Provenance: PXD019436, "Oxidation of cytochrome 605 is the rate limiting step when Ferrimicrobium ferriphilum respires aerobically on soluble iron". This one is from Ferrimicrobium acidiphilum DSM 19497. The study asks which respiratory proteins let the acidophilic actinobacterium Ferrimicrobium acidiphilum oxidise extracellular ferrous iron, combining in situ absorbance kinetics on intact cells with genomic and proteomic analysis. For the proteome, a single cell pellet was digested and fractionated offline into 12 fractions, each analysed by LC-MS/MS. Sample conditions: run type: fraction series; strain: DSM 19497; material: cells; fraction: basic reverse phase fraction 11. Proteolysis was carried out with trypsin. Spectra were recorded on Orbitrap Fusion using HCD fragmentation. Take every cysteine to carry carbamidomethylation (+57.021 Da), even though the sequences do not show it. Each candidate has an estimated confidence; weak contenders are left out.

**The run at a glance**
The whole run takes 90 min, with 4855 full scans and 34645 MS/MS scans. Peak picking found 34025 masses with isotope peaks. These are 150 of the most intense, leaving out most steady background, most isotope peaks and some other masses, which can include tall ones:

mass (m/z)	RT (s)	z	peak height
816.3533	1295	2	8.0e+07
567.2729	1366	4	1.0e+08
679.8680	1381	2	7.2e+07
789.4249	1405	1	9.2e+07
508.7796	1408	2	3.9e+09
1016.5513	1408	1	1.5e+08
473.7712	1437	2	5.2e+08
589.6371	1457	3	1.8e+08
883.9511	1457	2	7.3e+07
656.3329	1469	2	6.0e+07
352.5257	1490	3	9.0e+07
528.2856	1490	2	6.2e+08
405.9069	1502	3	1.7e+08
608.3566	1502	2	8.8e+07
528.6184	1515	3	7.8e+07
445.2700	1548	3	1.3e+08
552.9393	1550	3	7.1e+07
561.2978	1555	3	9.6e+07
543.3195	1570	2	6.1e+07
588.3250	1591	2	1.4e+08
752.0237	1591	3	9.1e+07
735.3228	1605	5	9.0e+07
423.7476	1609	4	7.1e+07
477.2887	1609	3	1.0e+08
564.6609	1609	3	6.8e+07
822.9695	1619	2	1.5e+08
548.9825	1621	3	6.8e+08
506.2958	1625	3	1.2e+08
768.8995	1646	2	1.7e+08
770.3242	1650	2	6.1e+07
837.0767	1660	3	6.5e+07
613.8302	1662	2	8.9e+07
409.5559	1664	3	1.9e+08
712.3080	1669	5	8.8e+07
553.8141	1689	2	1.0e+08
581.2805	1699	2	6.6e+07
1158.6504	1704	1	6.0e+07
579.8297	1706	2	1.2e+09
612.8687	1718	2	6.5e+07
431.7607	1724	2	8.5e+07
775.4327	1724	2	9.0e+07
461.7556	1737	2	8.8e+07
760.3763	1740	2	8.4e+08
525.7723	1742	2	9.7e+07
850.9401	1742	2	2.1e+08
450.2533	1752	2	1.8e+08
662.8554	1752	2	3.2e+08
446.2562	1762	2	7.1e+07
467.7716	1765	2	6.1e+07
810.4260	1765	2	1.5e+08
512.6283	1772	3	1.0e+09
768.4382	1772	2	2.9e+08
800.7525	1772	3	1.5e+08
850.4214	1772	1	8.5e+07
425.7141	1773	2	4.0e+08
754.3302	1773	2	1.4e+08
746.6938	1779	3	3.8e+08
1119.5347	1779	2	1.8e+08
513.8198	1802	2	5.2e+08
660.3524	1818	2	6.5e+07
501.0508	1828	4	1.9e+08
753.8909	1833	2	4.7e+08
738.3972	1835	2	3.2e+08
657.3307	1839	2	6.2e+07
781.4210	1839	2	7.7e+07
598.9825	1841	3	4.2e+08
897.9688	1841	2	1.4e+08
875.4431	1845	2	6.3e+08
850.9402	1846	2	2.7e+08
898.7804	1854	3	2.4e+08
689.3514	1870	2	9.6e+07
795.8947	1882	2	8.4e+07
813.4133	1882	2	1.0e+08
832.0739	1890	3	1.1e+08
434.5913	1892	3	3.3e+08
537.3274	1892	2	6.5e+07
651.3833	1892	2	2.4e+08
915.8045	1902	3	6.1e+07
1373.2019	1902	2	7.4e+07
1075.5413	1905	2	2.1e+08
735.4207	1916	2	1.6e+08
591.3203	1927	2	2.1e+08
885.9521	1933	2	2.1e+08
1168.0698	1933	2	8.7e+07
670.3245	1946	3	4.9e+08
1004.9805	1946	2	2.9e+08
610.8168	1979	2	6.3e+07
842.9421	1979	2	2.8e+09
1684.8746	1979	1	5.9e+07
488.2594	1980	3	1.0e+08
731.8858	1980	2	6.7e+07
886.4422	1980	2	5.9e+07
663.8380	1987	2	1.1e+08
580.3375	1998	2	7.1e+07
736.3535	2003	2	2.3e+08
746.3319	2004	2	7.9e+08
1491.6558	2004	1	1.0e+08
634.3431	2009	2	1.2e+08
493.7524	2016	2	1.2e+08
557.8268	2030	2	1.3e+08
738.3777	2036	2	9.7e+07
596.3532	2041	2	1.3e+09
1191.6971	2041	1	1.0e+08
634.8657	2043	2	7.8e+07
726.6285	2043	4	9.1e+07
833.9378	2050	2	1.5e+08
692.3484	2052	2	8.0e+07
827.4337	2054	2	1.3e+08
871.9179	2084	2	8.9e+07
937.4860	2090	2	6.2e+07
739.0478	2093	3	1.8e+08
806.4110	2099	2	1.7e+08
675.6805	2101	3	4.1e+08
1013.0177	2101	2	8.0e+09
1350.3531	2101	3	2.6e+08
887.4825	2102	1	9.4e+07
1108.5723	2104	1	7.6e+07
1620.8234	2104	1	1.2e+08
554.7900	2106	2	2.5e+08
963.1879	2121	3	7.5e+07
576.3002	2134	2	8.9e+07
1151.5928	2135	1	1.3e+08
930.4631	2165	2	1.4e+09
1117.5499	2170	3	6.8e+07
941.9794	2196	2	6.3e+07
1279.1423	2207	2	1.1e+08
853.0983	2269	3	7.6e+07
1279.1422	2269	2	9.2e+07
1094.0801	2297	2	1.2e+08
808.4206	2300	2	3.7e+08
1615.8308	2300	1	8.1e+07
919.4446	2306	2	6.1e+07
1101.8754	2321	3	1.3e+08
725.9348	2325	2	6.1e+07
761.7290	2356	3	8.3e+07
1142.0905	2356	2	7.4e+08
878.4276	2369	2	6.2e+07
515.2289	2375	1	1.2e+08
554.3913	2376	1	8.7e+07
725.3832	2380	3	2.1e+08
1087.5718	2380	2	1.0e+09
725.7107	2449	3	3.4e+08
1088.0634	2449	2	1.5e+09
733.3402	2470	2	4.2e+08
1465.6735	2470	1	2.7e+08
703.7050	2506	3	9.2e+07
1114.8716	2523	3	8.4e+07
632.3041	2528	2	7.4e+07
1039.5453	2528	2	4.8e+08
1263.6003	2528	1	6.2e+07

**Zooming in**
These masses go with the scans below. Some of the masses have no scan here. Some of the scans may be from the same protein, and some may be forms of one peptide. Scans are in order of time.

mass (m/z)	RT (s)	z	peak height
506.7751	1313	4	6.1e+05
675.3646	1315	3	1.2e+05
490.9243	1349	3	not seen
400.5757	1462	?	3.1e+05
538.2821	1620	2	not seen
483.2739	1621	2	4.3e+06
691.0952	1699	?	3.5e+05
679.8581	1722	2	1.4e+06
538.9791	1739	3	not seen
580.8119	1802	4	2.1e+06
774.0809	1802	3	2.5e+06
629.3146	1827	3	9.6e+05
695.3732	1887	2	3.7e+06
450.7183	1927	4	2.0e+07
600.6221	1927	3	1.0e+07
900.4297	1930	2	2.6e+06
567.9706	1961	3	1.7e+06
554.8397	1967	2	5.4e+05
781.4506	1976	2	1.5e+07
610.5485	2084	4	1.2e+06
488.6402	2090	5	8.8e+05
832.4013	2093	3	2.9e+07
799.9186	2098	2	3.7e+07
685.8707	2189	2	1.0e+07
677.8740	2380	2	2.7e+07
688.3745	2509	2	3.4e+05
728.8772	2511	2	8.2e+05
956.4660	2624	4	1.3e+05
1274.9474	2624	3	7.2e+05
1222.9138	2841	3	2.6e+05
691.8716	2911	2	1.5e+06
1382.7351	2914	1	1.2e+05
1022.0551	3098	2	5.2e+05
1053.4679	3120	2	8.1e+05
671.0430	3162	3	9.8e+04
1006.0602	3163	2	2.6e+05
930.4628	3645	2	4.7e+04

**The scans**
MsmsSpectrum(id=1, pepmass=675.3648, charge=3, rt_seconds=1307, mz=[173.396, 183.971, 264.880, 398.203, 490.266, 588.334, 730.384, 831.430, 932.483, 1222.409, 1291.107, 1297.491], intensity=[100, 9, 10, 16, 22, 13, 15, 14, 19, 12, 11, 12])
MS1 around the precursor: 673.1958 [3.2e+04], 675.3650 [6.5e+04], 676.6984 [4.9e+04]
Ions assigned:
490.266	b9++
932.483	y10
398.203	b7++
730.384	y8
831.430	y9
588.334	b11-H2O++
Possible identities:
- HLAAHHQLALTTGAVAGEAR [0.90]
Protein: Ribonuclease J 1 (rnjA, A0A0D8FVU2)

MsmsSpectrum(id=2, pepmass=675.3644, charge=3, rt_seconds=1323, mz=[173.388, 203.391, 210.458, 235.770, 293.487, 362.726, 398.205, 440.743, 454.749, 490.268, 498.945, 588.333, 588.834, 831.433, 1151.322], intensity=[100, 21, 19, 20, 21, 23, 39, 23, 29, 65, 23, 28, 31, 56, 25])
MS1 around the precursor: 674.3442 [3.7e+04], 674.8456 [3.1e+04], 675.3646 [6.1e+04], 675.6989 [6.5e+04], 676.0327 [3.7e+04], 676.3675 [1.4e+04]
The same precursor as scan 1 and at about the same time. Recurring here: scan 1's b7++, b9++ and y9.
Ions assigned:
490.268	b9++
831.433	y9
398.205	b7++
588.834	b11-H2O++ M+1
454.749	b8++
588.333	b11-H2O++
Possible identities:
- HLAAHHQLALTTGAVAGEAR [0.60]
- something unlisted [0.40]
Protein: Ribonuclease J 1 (rnjA, A0A0D8FVU2), if the peptide is right

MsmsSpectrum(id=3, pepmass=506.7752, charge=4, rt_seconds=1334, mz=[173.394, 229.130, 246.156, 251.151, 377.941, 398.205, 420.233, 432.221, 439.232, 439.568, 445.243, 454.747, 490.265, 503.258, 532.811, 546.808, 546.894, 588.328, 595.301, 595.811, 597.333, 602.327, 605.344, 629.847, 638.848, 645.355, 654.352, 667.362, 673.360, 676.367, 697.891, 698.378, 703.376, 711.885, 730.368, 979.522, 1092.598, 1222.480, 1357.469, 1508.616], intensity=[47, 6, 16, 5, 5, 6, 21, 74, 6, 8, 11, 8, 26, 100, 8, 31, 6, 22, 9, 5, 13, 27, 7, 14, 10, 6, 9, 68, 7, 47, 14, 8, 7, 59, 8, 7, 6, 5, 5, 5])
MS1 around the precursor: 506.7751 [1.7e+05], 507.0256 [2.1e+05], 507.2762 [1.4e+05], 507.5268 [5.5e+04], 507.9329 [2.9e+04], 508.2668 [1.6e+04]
Ions assigned:
503.258	y5
432.221	y4
667.362	b13-H2O++
711.885	b14++
676.367	b13++
546.808	b10++
602.327	y6
490.265	b9++
588.328	b11-H2O++
246.156	y2
597.333	b11++
638.848	b12-H2O++
454.747	b8++
703.376	b14-NH3++
979.522	b9
673.360	y7
398.205	b7++
229.130	y2-NH3
251.151	b2
Possible identities:
- HLAAHHQLALTTGAVAGEAR [0.99]
Protein: Ribonuclease J 1 (rnjA, A0A0D8FVU2)

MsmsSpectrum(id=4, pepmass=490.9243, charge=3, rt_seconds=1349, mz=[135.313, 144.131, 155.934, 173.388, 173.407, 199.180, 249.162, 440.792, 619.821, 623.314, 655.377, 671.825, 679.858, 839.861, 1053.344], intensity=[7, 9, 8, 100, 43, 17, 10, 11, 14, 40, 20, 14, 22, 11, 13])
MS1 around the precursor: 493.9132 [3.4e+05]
Ions assigned:
623.314	y5
671.825	y11++
Possible identities:
- KVSQIYEATFER [0.60]
- something unlisted [0.40]
Protein: DUF1707 domain-containing protein (FEAC_01190, A0A0D8FYZ4), if the peptide is right

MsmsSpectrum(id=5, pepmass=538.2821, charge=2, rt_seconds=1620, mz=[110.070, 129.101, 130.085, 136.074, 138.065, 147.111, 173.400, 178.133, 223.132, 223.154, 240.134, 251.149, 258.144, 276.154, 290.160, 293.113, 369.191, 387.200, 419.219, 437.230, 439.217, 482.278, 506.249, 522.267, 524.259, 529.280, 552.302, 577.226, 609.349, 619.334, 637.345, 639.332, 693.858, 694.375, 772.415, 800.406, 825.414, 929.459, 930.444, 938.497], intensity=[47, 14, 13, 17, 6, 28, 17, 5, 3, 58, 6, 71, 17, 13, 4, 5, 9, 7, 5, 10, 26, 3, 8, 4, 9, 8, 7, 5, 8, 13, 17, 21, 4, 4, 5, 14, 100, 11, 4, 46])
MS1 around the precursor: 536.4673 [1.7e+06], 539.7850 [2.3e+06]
Ions assigned:
825.414	y6
251.149	b2
223.154	a2
110.070	immonium H
938.497	y7
147.111	y1
439.217	y3
639.332	y5
258.144	y2-H2O
637.345	b5
136.074	immonium Y
129.101	y1-H2O
800.406	b6
276.154	y2
619.334	b5-H2O
130.085	y1-NH3
929.459	b7
437.230	b3
524.259	b4
369.191	int LWS-H2O
506.249	b4-H2O
529.280	p-H2O++
609.349	a5
552.302	y4
387.200	int LWS
772.415	a6
419.219	b3-H2O
293.113	int YE
Possible identities:
- HLWSIYEK [0.99]
Protein: Bifunctional (P)ppGpp synthase/hydrolase RelA (relA, A0A0D8FXI1)

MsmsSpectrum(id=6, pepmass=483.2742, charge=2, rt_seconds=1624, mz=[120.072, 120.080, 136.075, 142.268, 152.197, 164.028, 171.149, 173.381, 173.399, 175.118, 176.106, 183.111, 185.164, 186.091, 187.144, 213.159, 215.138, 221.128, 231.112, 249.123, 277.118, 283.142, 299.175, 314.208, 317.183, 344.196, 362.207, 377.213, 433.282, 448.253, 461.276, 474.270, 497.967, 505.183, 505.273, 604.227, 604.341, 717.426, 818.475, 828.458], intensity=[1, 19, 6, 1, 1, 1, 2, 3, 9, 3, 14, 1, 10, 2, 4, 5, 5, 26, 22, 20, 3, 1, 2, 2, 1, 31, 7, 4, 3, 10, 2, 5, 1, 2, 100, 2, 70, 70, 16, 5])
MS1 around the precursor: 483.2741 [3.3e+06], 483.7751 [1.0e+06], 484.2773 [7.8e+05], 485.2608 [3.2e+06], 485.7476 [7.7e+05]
Ions assigned:
505.273	y5
717.426	y7
604.341	y6
344.196	b3-H2O
221.128	a2
231.112	b2-H2O
249.123	b2
120.080	immonium F
818.475	y8
448.253	y4
185.164	int LV-CO
362.207	b3
215.138	int TL
474.270	p-H2O++
213.159	int LV
377.213	y3
187.144	int TL-CO
433.282	a4
175.118	y1
461.276	b4
314.208	int TLV
Possible identities:
- FTLVGATTR [0.99]
Protein: Holliday junction branch migration complex subunit RuvB (ruvB, A0A0D8FXB2)

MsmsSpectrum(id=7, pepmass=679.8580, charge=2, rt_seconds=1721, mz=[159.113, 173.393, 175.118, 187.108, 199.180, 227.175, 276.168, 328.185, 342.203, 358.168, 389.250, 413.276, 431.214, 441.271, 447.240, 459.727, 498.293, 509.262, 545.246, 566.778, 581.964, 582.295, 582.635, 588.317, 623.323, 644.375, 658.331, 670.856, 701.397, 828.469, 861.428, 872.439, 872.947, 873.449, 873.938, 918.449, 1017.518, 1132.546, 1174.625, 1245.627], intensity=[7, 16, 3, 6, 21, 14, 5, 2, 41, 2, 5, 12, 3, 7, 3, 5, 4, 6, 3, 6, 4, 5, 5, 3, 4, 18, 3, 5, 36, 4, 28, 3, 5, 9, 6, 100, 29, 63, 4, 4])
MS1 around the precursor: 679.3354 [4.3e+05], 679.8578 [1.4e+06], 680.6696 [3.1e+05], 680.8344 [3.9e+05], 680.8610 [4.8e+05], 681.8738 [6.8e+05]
Ions assigned:
918.449	y9
1132.546	y11
342.203	b3
701.397	y7
1017.518	y10
861.428	y8
199.180	a2
644.375	y6
227.175	b2
413.276	a4
441.271	b4
566.778	y11++
509.262	y10++
459.727	y9++
276.168	y2
670.856	p-H2O++
389.250	y3
623.323	y12++
498.293	b5
1245.627	y12
431.214	y8++
175.118	y1
658.331	b6
328.185	int LDV
Possible identities:
- LLDVGCGPGTITR [0.99]
Protein: Demethylrebeccamycin-D-glucose O-methyltransferase (rebM, A0A0D8FR46)

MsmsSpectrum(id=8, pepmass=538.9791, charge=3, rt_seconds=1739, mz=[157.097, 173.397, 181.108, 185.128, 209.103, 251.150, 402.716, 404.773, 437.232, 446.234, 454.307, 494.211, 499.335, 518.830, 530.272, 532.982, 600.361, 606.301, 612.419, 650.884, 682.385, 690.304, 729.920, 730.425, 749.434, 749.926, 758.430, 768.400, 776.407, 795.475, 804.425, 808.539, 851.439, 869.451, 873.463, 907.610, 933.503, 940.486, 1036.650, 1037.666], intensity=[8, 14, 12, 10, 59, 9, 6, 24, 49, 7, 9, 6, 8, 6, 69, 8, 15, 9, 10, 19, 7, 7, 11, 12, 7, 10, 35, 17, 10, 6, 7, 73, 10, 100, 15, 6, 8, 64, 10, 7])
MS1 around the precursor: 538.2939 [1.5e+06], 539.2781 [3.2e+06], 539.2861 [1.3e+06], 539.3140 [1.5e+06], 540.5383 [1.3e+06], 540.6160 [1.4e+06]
Ions assigned:
808.539	y7
758.430	y14++
404.773	y7++
650.884	y11++
600.361	y10++
730.425	y13++ M+1
729.920	y13++
1036.650	y9
612.419	y5
454.307	y8++
499.335	y4
157.097	b2
690.304	b7-H2O
518.830	y9++
907.610	y8
Possible identities:
- VGGTTYQ(+0.98)VPVLVKPR [0.99]
Protein: Small ribosomal subunit protein uS7 (rpsG, A0A0D8FWS8)

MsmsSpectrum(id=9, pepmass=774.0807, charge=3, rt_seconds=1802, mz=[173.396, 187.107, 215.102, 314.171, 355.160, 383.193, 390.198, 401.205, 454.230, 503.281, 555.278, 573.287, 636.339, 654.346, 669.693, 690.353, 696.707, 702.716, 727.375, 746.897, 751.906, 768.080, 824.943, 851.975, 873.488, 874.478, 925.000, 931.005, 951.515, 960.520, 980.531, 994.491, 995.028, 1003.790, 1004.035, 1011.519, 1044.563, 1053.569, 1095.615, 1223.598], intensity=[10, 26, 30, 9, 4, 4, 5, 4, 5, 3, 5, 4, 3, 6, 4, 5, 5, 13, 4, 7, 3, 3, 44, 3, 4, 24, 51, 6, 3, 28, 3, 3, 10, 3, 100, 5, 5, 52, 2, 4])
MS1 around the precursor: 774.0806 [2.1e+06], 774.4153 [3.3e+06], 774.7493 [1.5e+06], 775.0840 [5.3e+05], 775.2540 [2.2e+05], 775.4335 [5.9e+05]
Ions assigned:
1004.035	y19++
1053.569	y20++
925.000	y17++
824.943	y15++
215.102	b2
960.520	y18++
187.107	a2
874.478	y16++
702.716	y20+++
995.028	y19-H2O++
314.171	b3
746.897	y13++
654.346	b7-H2O
1044.563	y20-H2O++
390.198	y3
454.230	b5-H2O
690.353	y12++
1011.519	y9
555.278	b6-H2O
383.193	b4-H2O
401.205	b4
669.693	y19+++
1223.598	y11
727.375	y6
573.287	b6
768.080	p-H2O+++
994.491	y9-NH3
951.515	y18-H2O++
503.281	y4
Possible identities:
- DVVSATVVGLRPDQGVSHLKDQ [0.99]
Protein: Ribonuclease J 1 (rnjA, A0A0D8FVU2)

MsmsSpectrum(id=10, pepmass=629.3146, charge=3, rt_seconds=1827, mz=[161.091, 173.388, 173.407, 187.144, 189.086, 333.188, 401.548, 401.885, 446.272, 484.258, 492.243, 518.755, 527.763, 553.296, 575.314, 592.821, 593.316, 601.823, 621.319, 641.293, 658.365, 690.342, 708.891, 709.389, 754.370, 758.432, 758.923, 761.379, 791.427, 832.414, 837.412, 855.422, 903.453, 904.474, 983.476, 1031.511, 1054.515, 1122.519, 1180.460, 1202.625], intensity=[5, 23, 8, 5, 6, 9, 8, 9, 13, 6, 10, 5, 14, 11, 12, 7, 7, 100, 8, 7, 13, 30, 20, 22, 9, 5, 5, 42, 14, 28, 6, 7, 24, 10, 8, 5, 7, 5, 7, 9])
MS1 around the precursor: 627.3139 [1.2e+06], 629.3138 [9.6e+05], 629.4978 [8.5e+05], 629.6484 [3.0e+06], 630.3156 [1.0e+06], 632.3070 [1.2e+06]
Ions assigned:
761.379	y7
690.342	y6
832.414	y8
903.453	y9
527.763	b9++
446.272	y4
575.314	y5
492.243	b8++
333.188	y3
754.370	b6
983.476	b8
1054.515	b9
641.293	b5
855.422	b7
837.412	b7-H2O
518.755	b9-H2O++
1031.511	y10
Possible identities:
- LMHMQLTQAAADEIASR [0.99]
Protein: Holliday junction branch migration complex subunit RuvB (ruvB, A0A0D8FXB2)

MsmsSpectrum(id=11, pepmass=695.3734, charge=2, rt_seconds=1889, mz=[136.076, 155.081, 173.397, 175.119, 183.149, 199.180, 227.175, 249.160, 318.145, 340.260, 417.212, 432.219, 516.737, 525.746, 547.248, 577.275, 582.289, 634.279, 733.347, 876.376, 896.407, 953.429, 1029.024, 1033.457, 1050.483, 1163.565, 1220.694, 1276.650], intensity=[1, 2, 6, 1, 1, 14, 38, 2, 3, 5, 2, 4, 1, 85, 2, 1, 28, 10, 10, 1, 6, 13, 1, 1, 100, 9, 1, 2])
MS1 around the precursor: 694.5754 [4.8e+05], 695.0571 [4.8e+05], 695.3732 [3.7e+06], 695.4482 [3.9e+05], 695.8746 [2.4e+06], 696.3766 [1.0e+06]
Ions assigned:
1050.483	y9
525.746	y9++
227.175	b2
582.289	y10++
199.180	a2
953.429	y8
634.279	y5
733.347	y6
1163.565	y10
896.407	y7
340.260	b3
432.219	y3
318.145	int PGY
547.248	y4
155.081	int PG
417.212	int PGYV
1276.650	y11
175.119	y1
516.737	y9-H2O++
1033.457	y9-NH3
136.076	immonium Y
Possible identities:
- ILLPGYVSDQER [0.99]
Protein: GDP-mannose-dependent alpha-(1-2)-phosphatidylinositol mannosyltransferase (pimA1, A0A0D8FYY7)

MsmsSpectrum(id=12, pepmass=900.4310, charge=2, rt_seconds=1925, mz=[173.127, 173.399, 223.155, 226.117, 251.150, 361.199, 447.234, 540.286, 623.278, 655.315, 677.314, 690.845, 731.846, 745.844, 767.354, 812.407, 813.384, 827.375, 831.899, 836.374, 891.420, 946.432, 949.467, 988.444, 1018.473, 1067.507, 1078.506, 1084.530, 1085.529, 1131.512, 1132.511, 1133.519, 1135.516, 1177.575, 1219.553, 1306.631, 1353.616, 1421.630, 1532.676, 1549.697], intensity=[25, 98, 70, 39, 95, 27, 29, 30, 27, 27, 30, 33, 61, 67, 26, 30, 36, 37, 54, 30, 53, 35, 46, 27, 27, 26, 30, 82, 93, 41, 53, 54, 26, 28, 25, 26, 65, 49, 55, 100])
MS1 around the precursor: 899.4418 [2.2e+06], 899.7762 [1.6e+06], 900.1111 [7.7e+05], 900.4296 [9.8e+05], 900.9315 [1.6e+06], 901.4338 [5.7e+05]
Ions assigned:
1549.697	y12
251.150	b2
223.155	a2
745.844	b12++
1353.616	b11
1532.676	y12-NH3
831.899	y13++
891.420	p-H2O++
1421.630	y11
949.467	y7
827.375	b13++
812.407	y6
1078.506	y8
677.314	b11++
447.234	y3
1177.575	y9
988.444	b8
361.199	b3-H2O
623.278	b5
1135.516	b9
1306.631	y10
Possible identities:
- HLQDEVEHFFAHYK [0.99]
Protein: Inorganic pyrophosphatase (ppa, A0A0D8FST2)

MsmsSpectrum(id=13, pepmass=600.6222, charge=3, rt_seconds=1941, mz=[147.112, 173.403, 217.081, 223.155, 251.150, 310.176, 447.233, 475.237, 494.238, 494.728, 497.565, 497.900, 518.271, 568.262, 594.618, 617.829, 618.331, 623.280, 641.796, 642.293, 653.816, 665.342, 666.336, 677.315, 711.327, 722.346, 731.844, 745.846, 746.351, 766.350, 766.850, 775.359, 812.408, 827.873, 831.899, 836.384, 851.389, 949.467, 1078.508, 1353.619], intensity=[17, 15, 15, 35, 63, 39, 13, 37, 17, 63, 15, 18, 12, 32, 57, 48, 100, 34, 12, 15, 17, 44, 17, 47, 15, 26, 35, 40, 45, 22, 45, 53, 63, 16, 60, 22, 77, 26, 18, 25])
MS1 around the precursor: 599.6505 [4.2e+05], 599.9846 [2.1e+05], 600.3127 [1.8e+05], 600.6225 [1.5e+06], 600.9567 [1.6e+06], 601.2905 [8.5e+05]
Same neutral mass as scan 12, in a different charge state and at about the same time. The peaks in common include scan 12's b11, b11++, b12++, y3, y6, y7, y8 and y13++.
Ions assigned:
851.389	b7
812.408	y6
251.150	b2
494.728	b8++
831.899	y13++
594.618	p-H2O+++
775.359	y12++
677.315	b11++
766.850	y12-NH3++
746.351	b12++ M+1
665.342	y5
745.846	b12++
310.176	y2
475.237	y7++
223.155	a2
623.280	b5
568.262	b9++
722.346	b6
949.467	y7
1353.619	b11
766.350	y12-H2O++
1078.508	y8
494.238	b4
653.816	y10++
147.112	y1
711.327	y11++
642.293	b10++ M+1
447.233	y3
518.271	y4
641.796	b10++
Possible identities:
- HLQDEVEHFFAHYK [0.99]
Protein: Inorganic pyrophosphatase (ppa, A0A0D8FST2)

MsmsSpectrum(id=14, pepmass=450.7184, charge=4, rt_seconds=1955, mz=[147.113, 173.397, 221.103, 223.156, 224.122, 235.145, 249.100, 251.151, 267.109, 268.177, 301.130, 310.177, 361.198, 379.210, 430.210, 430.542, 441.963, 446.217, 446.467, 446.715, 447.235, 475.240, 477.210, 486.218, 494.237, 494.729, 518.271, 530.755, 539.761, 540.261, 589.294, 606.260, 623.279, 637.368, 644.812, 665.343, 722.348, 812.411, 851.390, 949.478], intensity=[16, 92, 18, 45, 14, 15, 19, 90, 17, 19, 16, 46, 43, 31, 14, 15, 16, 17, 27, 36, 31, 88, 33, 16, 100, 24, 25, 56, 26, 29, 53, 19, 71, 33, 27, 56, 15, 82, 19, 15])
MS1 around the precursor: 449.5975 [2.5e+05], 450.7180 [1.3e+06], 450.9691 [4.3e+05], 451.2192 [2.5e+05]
The same neutral mass as scan 13, in a different charge state and at about the same time. Recurring here: scan 13's y1, y2, y3, y4, y5, y6, y7 and y7++.
Ions assigned:
494.237	b4
251.151	b2
475.240	y7++
812.411	y6
623.279	b5
530.755	y8-H2O++
665.343	y5
589.294	y9++
310.177	y2
223.156	a2
361.198	b3-H2O
446.715	p-NH3++++ M+1
477.210	b4-NH3
447.235	y3
379.210	b3
540.261	y8++ M+1
644.812	y10-H2O++
446.467	p-NH3++++
539.761	y8++
518.271	y4
494.729	b8++
851.390	b7
249.100	int EH-H2O
267.109	int EH
446.217	p-H2O++++
147.113	y1
486.218	b8-NH3++
301.130	int HY
722.348	b6
949.478	y7
224.122	y3++
430.210	y3-NH3
Possible identities:
- HLQDEVEHFFAHYK [0.99]
Protein: Inorganic pyrophosphatase (ppa, A0A0D8FST2)

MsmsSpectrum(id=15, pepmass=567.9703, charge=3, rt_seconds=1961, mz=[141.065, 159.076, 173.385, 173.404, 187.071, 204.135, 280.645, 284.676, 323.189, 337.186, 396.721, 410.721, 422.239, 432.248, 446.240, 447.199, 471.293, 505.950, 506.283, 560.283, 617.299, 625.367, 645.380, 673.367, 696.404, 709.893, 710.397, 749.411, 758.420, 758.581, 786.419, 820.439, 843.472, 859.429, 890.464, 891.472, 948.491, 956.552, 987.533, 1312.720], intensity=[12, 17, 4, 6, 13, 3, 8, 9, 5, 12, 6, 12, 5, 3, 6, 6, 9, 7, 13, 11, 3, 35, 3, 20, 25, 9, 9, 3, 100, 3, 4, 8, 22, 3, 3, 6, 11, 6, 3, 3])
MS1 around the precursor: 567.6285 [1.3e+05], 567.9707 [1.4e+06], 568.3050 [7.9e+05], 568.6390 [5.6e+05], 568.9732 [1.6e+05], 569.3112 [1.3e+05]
Ions assigned:
758.420	y15++
625.367	y7
696.404	y8
843.472	y9
673.367	int PPDHLL
159.076	a2
187.071	b2
560.283	int PPDHL
284.676	y6++
471.293	y5
710.397	y14++ M+1
709.893	y14++
505.950	y15+++
447.199	int PPDH
956.552	y10
422.239	y9++
749.411	y15-H2O++
204.135	y2
859.429	b8
Possible identities:
- GEPPDHLLFAGPPGLGK [0.99]
Protein: Holliday junction branch migration complex subunit RuvB (ruvB, A0A0D8FXB2)

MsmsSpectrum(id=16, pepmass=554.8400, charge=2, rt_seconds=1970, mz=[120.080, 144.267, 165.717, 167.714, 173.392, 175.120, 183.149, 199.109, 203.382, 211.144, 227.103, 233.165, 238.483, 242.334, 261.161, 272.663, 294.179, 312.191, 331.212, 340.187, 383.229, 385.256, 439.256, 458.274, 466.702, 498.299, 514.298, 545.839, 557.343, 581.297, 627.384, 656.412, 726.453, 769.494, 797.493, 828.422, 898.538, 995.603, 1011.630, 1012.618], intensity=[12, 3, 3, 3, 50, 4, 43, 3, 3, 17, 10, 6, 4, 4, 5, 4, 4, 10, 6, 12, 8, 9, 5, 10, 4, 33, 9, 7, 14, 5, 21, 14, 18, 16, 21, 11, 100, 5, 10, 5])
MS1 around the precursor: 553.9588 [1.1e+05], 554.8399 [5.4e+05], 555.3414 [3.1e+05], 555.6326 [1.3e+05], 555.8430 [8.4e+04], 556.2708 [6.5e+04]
Ions assigned:
898.538	y8
183.149	a2
627.384	y5
797.493	y7
726.453	y6
211.144	b2
340.187	int EIP
1011.630	y9
312.191	b3
385.256	y3
514.298	y4
383.229	b4
545.839	p-H2O++
294.179	b3-H2O
175.120	y1
Possible identities:
- PITAVIEIPR [0.99]
Protein: Inorganic pyrophosphatase (ppa, A0A0D8FST2)

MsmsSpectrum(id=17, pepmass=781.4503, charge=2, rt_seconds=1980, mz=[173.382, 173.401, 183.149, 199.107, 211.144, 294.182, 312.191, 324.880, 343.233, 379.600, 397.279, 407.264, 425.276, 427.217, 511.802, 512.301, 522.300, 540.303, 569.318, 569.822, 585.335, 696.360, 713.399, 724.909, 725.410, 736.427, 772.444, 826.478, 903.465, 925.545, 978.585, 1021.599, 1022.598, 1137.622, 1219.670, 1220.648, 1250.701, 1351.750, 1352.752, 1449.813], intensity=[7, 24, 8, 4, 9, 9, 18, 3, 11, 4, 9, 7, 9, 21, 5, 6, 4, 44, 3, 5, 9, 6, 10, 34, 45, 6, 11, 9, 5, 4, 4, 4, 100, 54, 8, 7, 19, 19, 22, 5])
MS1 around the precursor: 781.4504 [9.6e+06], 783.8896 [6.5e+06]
Ions assigned:
1022.598	y10
1137.622	y11
725.410	y14++ M+1
540.303	b5
724.909	y14++
1352.752	y13 M+1
427.217	int PTID
1351.750	y13
1250.701	y12
312.191	b3
772.444	p-H2O++
343.233	y3
713.399	y7
211.144	b2
585.335	y6
826.478	y8
425.276	b4
294.182	b3-H2O
397.279	a4
1219.670	b12
183.149	a2
407.264	b4-H2O
736.427	b7
696.360	y7-NH3
512.301	y10++ M+1
511.802	y10++
569.822	y11++ M+1
925.545	y9
199.107	int PT
569.318	y11++
Possible identities:
- LPTIDPVIQGANPVK [0.99]
Protein: L,D-transpeptidase catalytic domain (FEAC_13390, A0A0D8FX41)

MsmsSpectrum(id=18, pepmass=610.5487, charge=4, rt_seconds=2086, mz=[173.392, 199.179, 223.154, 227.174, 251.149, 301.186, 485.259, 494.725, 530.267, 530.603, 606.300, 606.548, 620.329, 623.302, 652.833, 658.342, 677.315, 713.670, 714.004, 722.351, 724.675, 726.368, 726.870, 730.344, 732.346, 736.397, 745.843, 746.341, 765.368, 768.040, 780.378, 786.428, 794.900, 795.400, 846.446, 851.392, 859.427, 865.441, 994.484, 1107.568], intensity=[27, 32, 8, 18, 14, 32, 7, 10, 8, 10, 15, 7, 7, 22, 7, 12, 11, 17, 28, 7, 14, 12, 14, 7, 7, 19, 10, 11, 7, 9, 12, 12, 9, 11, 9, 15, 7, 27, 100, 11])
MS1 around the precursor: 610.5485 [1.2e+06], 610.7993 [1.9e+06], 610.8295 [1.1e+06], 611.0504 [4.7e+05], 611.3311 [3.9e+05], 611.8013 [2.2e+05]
Compared with scan 12, this peptide measures about 639.32 Da heavier. Shared peaks include that scan's b2, b11++ and b12++.
Ions assigned:
301.186	y3
714.004	b17+++ M+1
713.670	b17+++
851.392	b7
606.300	y15+++
726.870	y12++ M+1
251.149	b2
786.428	y7
658.342	y6
726.368	y12++
795.400	y13++ M+1
677.315	b11++
746.341	b12++ M+1
745.843	b12++
530.603	y13+++ M+1
494.725	b8++
768.040	y19+++
794.900	y13++
530.267	y13+++
223.154	a2
722.351	b6
859.427	y14++
730.344	y18+++
652.833	y11++
Possible identities:
- HLQDEVEHFFAHYKDLEPGK [0.99]
Protein: Inorganic pyrophosphatase (ppa, A0A0D8FST2)

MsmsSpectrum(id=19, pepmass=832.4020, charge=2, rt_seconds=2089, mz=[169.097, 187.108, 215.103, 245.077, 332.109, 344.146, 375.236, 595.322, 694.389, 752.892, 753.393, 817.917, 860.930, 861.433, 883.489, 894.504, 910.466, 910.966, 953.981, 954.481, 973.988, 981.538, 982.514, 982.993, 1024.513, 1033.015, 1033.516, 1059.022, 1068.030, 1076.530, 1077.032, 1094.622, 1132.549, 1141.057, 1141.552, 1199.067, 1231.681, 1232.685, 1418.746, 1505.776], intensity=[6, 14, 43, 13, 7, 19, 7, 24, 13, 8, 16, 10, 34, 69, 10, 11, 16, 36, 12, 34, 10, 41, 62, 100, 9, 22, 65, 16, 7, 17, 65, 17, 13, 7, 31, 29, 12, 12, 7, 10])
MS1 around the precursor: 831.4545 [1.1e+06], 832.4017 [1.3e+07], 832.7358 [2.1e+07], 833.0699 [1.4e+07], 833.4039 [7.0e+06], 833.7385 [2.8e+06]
Ions assigned: none
Possible identities: not identified

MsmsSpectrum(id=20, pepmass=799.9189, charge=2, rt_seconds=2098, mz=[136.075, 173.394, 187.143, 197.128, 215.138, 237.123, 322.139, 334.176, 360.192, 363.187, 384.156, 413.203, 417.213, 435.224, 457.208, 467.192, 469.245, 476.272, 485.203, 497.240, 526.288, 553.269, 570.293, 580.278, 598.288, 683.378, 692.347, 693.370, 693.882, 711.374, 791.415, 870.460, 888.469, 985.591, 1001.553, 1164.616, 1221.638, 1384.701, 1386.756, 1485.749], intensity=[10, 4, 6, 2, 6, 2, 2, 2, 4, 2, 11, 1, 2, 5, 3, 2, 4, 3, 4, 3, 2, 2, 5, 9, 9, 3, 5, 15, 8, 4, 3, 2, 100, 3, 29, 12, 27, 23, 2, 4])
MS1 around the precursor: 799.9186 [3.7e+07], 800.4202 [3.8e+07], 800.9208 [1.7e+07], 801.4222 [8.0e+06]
Ions assigned: none
Possible identities: not identified

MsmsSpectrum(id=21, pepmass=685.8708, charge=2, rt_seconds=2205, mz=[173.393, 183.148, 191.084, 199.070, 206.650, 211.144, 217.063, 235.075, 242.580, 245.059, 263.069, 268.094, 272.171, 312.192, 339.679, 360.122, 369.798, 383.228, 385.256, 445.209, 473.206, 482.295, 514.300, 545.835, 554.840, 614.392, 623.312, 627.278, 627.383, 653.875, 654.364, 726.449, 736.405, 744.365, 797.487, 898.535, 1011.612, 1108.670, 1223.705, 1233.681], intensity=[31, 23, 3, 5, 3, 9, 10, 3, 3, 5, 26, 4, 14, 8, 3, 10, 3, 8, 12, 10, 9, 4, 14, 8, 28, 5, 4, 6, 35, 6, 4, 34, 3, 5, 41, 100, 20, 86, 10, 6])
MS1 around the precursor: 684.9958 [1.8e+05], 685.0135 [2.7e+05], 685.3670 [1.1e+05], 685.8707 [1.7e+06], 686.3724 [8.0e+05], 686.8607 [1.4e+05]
Compared with scan 16, the neutral mass is about 262.06 Da heavier. The peaks in common include scan 16's y3, y4, y5, y6, y7, y8 and y9. Shifted by that mass: scan 16's b2 to 473.206 (b4 here).
Ions assigned:
898.535	y8
1108.670	y10
797.487	y7
627.383	y5
726.449	y6
554.840	y10++
263.069	b2
183.148	int PI-CO
1011.612	y9
514.300	y4
272.171	y2
385.256	y3
1223.705	y11
445.209	a4
360.122	b3
473.206	b4
211.144	int PI
545.835	y10-H2O++
312.192	int PIT
383.228	int PITA
627.278	b6-H2O
653.875	p-CH4SO++
245.059	b2-H2O
744.365	b7
199.070	b2-CH4SO
482.295	int PITAV
235.075	a2
Possible identities:
- M(+15.99)DPITAVIEIPR [0.99]
Protein: Inorganic pyrophosphatase (ppa, A0A0D8FST2)

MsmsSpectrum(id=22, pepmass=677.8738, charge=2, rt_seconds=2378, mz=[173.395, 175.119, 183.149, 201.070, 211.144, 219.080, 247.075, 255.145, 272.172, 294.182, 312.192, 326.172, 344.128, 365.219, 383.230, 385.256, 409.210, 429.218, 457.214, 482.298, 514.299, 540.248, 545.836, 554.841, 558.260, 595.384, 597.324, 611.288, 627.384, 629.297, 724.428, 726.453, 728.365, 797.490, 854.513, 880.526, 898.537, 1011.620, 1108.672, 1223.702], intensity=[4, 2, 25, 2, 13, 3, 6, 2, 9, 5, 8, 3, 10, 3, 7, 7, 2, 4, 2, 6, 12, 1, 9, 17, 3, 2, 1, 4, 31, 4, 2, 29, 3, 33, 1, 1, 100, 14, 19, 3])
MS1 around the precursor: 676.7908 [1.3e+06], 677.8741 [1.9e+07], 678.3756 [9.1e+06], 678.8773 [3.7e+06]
Relative to scan 21, this peptide measures about 15.99 Da lighter. Shared peaks include scan 21's y5, y6, y7, y8, y9, y10, y10++ and y11. Moved by the same mass: that scan's b2 to 247.075, b3 to 344.128, b4 to 457.214, b7 to 728.365.
Ions assigned:
898.537	y8
797.490	y7
627.384	y5
726.453	y6
183.149	int PI-CO
1108.672	y10
554.841	y10++
1011.620	y9
211.144	int PI
514.299	y4
344.128	b3
545.836	y10-H2O++
272.172	y2
312.192	int PIT
385.256	y3
383.230	int PITA
482.298	int PITAV
247.075	b2
294.182	int PIT-H2O
611.288	b6-H2O
629.297	b6
429.218	a4
1223.702	y11
558.260	b5
326.172	int DPI
728.365	b7
219.080	a2
457.214	b4
255.145	y2-NH3
595.384	int PITAVI
175.119	y1
540.248	b5-H2O
880.526	y8-H2O
Possible identities:
- MDPITAVIEIPR [0.99]
Protein: Inorganic pyrophosphatase (ppa, A0A0D8FST2)

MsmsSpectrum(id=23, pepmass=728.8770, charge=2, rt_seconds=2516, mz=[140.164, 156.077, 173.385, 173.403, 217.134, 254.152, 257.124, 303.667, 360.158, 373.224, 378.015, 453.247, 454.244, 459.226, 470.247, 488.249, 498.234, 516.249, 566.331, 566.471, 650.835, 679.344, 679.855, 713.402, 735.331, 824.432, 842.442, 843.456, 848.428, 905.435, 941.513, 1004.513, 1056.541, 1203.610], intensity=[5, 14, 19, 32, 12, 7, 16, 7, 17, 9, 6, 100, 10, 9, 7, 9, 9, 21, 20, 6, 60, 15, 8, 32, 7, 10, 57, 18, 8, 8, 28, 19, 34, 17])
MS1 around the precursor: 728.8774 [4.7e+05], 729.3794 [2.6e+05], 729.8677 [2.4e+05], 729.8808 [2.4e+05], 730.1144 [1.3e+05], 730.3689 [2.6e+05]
Ions assigned:
453.247	y4
650.835	y11++
842.442	y7
1056.541	y9
713.402	y6
941.513	y8
516.249	b5
566.331	y5
1004.513	b9
360.158	int PFD
1203.610	y10
257.124	y2
679.344	y12++
156.077	y1
824.432	y7-H2O
498.234	b5-H2O
488.249	a5
459.226	int PFDV
254.152	b3
Possible identities:
- VGPFDVEFIPVTH [0.99]
Protein: Ribonuclease J 1 (rnjA, A0A0D8FVU2)

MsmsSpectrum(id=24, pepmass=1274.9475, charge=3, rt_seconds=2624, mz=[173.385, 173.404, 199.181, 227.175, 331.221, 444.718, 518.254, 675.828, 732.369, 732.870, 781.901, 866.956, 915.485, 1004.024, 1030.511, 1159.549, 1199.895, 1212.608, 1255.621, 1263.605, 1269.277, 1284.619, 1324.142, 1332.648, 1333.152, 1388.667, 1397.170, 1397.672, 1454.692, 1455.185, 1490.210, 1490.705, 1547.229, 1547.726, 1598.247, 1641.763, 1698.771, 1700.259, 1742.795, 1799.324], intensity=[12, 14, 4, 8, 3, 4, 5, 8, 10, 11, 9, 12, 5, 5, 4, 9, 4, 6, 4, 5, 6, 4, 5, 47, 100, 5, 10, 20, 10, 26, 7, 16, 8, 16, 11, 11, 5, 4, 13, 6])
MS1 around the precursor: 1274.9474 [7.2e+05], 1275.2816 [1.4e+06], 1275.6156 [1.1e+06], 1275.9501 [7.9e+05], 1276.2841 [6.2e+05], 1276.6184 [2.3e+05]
Ions assigned:
1333.152	y25++ M+1
1332.648	y25++
1455.185	y27++ M+1
1397.672	y26++ M+1
1490.705	y28++ M+1
1547.726	y29++ M+1
866.956	y15++
732.870	y12++ M+1
732.369	y12++
1454.692	y27++
1397.170	y26++
781.901	y13++
1159.549	b11
227.175	b2
675.828	y11++
1547.229	y29++
1490.210	y28++
1269.277	p-NH3+++
518.254	y8++
1388.667	y26-NH3++
1698.771	y32++
1324.142	y25-NH3++
1263.605	y10
915.485	b9
1030.511	b10
1255.621	y23++
199.181	a2
444.718	y7++
331.221	y2
Possible identities:
- LLLSDSTNADEPGSSNSESSVGLVLSEVFAENQDRR [0.90]
Protein: Ribonuclease J 1 (rnjA, A0A0D8FVU2)

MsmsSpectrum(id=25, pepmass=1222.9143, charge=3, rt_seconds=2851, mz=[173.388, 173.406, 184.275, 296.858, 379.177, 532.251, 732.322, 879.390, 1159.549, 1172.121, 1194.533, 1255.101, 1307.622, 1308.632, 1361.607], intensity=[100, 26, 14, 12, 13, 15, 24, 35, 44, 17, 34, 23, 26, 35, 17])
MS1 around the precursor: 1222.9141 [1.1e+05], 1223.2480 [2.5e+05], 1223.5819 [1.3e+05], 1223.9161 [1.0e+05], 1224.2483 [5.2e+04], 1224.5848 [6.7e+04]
Ions assigned:
1159.549	b11
879.390	y7
1308.632	y11 M+1
1194.533	y10
1307.622	y11
732.322	y6
532.251	y4
Possible identities:
- LLLSDSTNADEPGSSNSESSVGLVLSEVFAENQDR [0.60]
- something unlisted [0.40]
Protein: Ribonuclease J 1 (rnjA, A0A0D8FVU2), if the peptide is right

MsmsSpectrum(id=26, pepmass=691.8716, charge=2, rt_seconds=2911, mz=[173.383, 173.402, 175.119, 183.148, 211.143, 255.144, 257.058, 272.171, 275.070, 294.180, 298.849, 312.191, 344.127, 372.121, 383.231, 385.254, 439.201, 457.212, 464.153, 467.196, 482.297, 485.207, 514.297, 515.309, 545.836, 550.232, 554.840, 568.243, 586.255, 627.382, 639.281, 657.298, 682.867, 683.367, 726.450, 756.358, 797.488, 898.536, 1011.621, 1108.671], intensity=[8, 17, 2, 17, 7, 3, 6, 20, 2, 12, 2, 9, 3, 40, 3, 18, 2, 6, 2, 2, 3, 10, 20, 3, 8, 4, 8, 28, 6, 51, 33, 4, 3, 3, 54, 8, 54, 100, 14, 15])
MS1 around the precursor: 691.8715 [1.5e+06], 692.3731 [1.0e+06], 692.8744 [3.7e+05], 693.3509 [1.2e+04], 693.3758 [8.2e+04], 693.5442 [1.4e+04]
Relative to scan 22, this peptide measures about 28.00 Da heavier. Shared peaks include scan 22's y4, y5, y6, y7, y8, y9, y10 and y10++. Shifted by that mass: that scan's b2 to 275.070, b3 to 372.121, b4 to 485.207, b5 to 586.255, b6 to 657.298.
Ions assigned:
898.536	y8
726.450	y6
797.488	y7
627.382	y5
372.121	b3
639.281	b6-H2O
568.243	b5-H2O
514.297	y4
272.171	y2
385.254	y3
183.148	int PI-CO
1108.671	y10
1011.621	y9
294.180	int PIT-H2O
485.207	b4
312.191	int PIT
756.358	b7
554.840	y10++
545.836	y10-H2O++
211.143	int PI
586.255	b5
257.058	b2-H2O
457.212	a4
657.298	b6
383.231	int PITA
255.144	y2-NH3
683.367	p-H2O++ M+1
482.297	int PITAV
682.867	p-H2O++
344.127	a3
275.070	b2
175.119	y1
467.196	b4-H2O
Possible identities:
- (+27.99)-MDPITAVIEIPR [0.85]
- something unlisted [0.15]
Protein: Inorganic pyrophosphatase (ppa, A0A0D8FST2)

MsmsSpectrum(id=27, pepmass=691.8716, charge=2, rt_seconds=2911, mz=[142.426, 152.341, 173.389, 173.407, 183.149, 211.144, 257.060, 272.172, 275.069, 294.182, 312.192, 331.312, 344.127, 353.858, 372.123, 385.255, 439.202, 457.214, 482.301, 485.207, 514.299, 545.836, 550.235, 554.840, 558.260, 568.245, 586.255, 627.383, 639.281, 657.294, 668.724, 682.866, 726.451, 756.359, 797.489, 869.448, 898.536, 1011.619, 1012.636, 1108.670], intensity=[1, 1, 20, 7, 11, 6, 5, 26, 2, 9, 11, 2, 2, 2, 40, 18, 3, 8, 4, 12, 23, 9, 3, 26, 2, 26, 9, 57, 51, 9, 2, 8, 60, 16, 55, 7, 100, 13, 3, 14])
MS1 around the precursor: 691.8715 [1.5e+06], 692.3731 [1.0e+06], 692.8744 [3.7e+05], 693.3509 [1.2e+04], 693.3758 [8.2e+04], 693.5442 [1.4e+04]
Same precursor as scan 26 and at about the same time. Shared peaks include that scan's y4, y5, y6, y7, y8, y9, y10 and y10++.
Ions assigned:
898.536	y8
726.451	y6
627.383	y5
797.489	y7
639.281	b6-H2O
372.123	b3
568.245	b5-H2O
272.172	y2
554.840	y10++
514.299	y4
385.255	y3
756.359	b7
1108.670	y10
1011.619	y9
485.207	b4
183.149	int PI-CO
312.192	int PIT
545.836	y10-H2O++
586.255	b5
294.182	int PIT-H2O
657.294	b6
682.866	p-H2O++
457.214	a4
869.448	b8
211.144	int PI
257.060	b2-H2O
482.301	int PITAV
275.069	b2
344.127	a3
558.260	a5
Possible identities:
- (+27.99)-MDPITAVIEIPR [0.90]
Protein: Inorganic pyrophosphatase (ppa, A0A0D8FST2)

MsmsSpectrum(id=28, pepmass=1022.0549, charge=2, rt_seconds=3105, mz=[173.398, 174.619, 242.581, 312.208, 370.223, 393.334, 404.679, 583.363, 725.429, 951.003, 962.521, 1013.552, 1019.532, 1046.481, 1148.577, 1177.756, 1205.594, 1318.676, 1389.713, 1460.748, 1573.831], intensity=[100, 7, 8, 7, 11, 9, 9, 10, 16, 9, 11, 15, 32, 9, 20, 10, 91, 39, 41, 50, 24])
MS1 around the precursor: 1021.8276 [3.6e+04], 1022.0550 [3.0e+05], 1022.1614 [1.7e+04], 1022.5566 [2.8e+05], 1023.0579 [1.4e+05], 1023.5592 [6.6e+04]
Ions assigned:
1205.594	y11
1460.748	y14
1389.713	y13
1318.676	y12
1019.532	y9
1573.831	y15
1148.577	y10
725.429	b7
1013.552	p-NH3++
962.521	y8
583.363	b5
Possible identities:
- WIGLLAALGEGAW(+31.99)SANLLR [0.35]
- something unlisted [0.65]
Protein: NADH-quinone oxidoreductase subunit N (nuoN, A0A0D8FXH9), if the peptide is right

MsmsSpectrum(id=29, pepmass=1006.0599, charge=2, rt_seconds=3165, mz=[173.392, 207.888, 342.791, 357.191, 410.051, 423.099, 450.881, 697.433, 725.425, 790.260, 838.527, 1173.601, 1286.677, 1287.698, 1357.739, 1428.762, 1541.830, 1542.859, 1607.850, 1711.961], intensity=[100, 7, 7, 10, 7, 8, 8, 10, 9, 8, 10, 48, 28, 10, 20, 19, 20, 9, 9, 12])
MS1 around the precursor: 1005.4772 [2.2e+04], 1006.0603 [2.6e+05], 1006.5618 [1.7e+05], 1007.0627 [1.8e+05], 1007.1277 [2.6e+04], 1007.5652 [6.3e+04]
Ions assigned:
1173.601	y11
1286.677	y12
1541.830	y15
1357.739	y13
1428.762	y14
1711.961	y17
838.527	b8
357.191	b3
725.425	b7
Possible identities:
- WIGLLAALGEGAWSANLLR [0.90]
Protein: NADH-quinone oxidoreductase subunit N (nuoN, A0A0D8FXH9)

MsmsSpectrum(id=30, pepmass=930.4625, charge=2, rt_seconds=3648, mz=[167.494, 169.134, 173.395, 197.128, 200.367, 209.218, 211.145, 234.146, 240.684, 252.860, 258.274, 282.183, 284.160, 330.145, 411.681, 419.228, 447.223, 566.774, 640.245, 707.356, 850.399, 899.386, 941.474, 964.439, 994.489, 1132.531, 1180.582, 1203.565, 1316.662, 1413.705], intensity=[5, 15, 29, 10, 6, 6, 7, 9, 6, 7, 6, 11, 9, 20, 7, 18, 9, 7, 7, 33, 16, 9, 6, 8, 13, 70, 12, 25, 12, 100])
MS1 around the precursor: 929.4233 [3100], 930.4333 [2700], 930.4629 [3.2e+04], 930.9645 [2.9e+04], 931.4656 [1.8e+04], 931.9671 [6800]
Ions assigned: none
Possible identities: no confident match

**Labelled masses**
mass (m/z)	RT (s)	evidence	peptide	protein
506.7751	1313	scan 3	HLAAHHQLALTTGAVAGEAR	rnjA
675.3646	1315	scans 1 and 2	HLAAHHQLALTTGAVAGEAR	rnjA
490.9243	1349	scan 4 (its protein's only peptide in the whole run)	KVSQIYEATFER (uncertain)	DUF1707 domain-containing protein (A0A0D8FYZ4), if the peptide is right (rests on one peptide)
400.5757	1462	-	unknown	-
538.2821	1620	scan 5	HLWSIYEK	relA
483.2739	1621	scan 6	FTLVGATTR	ruvB
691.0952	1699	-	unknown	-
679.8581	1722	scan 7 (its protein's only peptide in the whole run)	LLDVGCGPGTITR	rebM (rests on one peptide)
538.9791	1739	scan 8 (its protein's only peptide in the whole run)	VGGTTYQ(+0.98)VPVLVKPR	rpsG (rests on one peptide)
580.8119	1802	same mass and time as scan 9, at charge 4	DVVSATVVGLRPDQGVSHLKDQ	rnjA
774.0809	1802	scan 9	DVVSATVVGLRPDQGVSHLKDQ	rnjA
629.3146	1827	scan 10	LMHMQLTQAAADEIASR	ruvB
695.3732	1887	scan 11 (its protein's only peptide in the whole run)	ILLPGYVSDQER	pimA1 (rests on one peptide)
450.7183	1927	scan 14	HLQDEVEHFFAHYK	ppa
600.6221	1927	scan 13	HLQDEVEHFFAHYK	ppa
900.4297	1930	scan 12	HLQDEVEHFFAHYK	ppa
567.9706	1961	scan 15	GEPPDHLLFAGPPGLGK	ruvB
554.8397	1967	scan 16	PITAVIEIPR	ppa
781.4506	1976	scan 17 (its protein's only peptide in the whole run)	LPTIDPVIQGANPVK	L,D-transpeptidase catalytic domain (A0A0D8FX41) (rests on one peptide)
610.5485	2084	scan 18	HLQDEVEHFFAHYKDLEPGK	ppa
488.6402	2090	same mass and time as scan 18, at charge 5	HLQDEVEHFFAHYKDLEPGK	ppa
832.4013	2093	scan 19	unknown	-
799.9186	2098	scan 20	unknown	-
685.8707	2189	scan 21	M(+15.99)DPITAVIEIPR	ppa
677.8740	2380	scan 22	MDPITAVIEIPR	ppa
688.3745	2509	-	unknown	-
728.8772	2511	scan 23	VGPFDVEFIPVTH	rnjA
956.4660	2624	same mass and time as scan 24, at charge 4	LLLSDSTNADEPGSSNSESSVGLVLSEVFAENQDRR	rnjA
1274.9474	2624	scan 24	LLLSDSTNADEPGSSNSESSVGLVLSEVFAENQDRR	rnjA
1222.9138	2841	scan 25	LLLSDSTNADEPGSSNSESSVGLVLSEVFAENQDR (uncertain)	rnjA, if the peptide is right
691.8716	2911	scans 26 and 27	(+27.99)-MDPITAVIEIPR	ppa
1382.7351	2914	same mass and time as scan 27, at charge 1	(+27.99)-MDPITAVIEIPR	ppa
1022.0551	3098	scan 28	WIGLLAALGEGAW(+31.99)SANLLR (only a guess)	nuoN, if the peptide is right
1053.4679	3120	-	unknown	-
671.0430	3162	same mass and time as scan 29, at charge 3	WIGLLAALGEGAWSANLLR	nuoN
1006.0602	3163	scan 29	WIGLLAALGEGAWSANLLR	nuoN
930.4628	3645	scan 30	unknown	-

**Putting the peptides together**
- Scans 1, 3, 9, 23 and 24: 4 peptides of Ribonuclease J 1 (rnjA, A0A0D8FVU2). These scans cover residues 131-143, 193-228, 399-418 and 508-529 of its 555 residues. Scans 2 and 25 may belong here too.
- Scans 6, 10 and 15: 3 peptides of Holliday junction branch migration complex subunit RuvB (ruvB, A0A0D8FXB2). These scans cover residues 71-87, 174-182 and 218-234 of its 359 residues.
- Scans 12, 13, 14, 16, 18, 21, 22, 26 and 27: 4 peptides of Inorganic pyrophosphatase (ppa, A0A0D8FST2). These scans cover residues 1-12 and 115-134 of its 160 residues.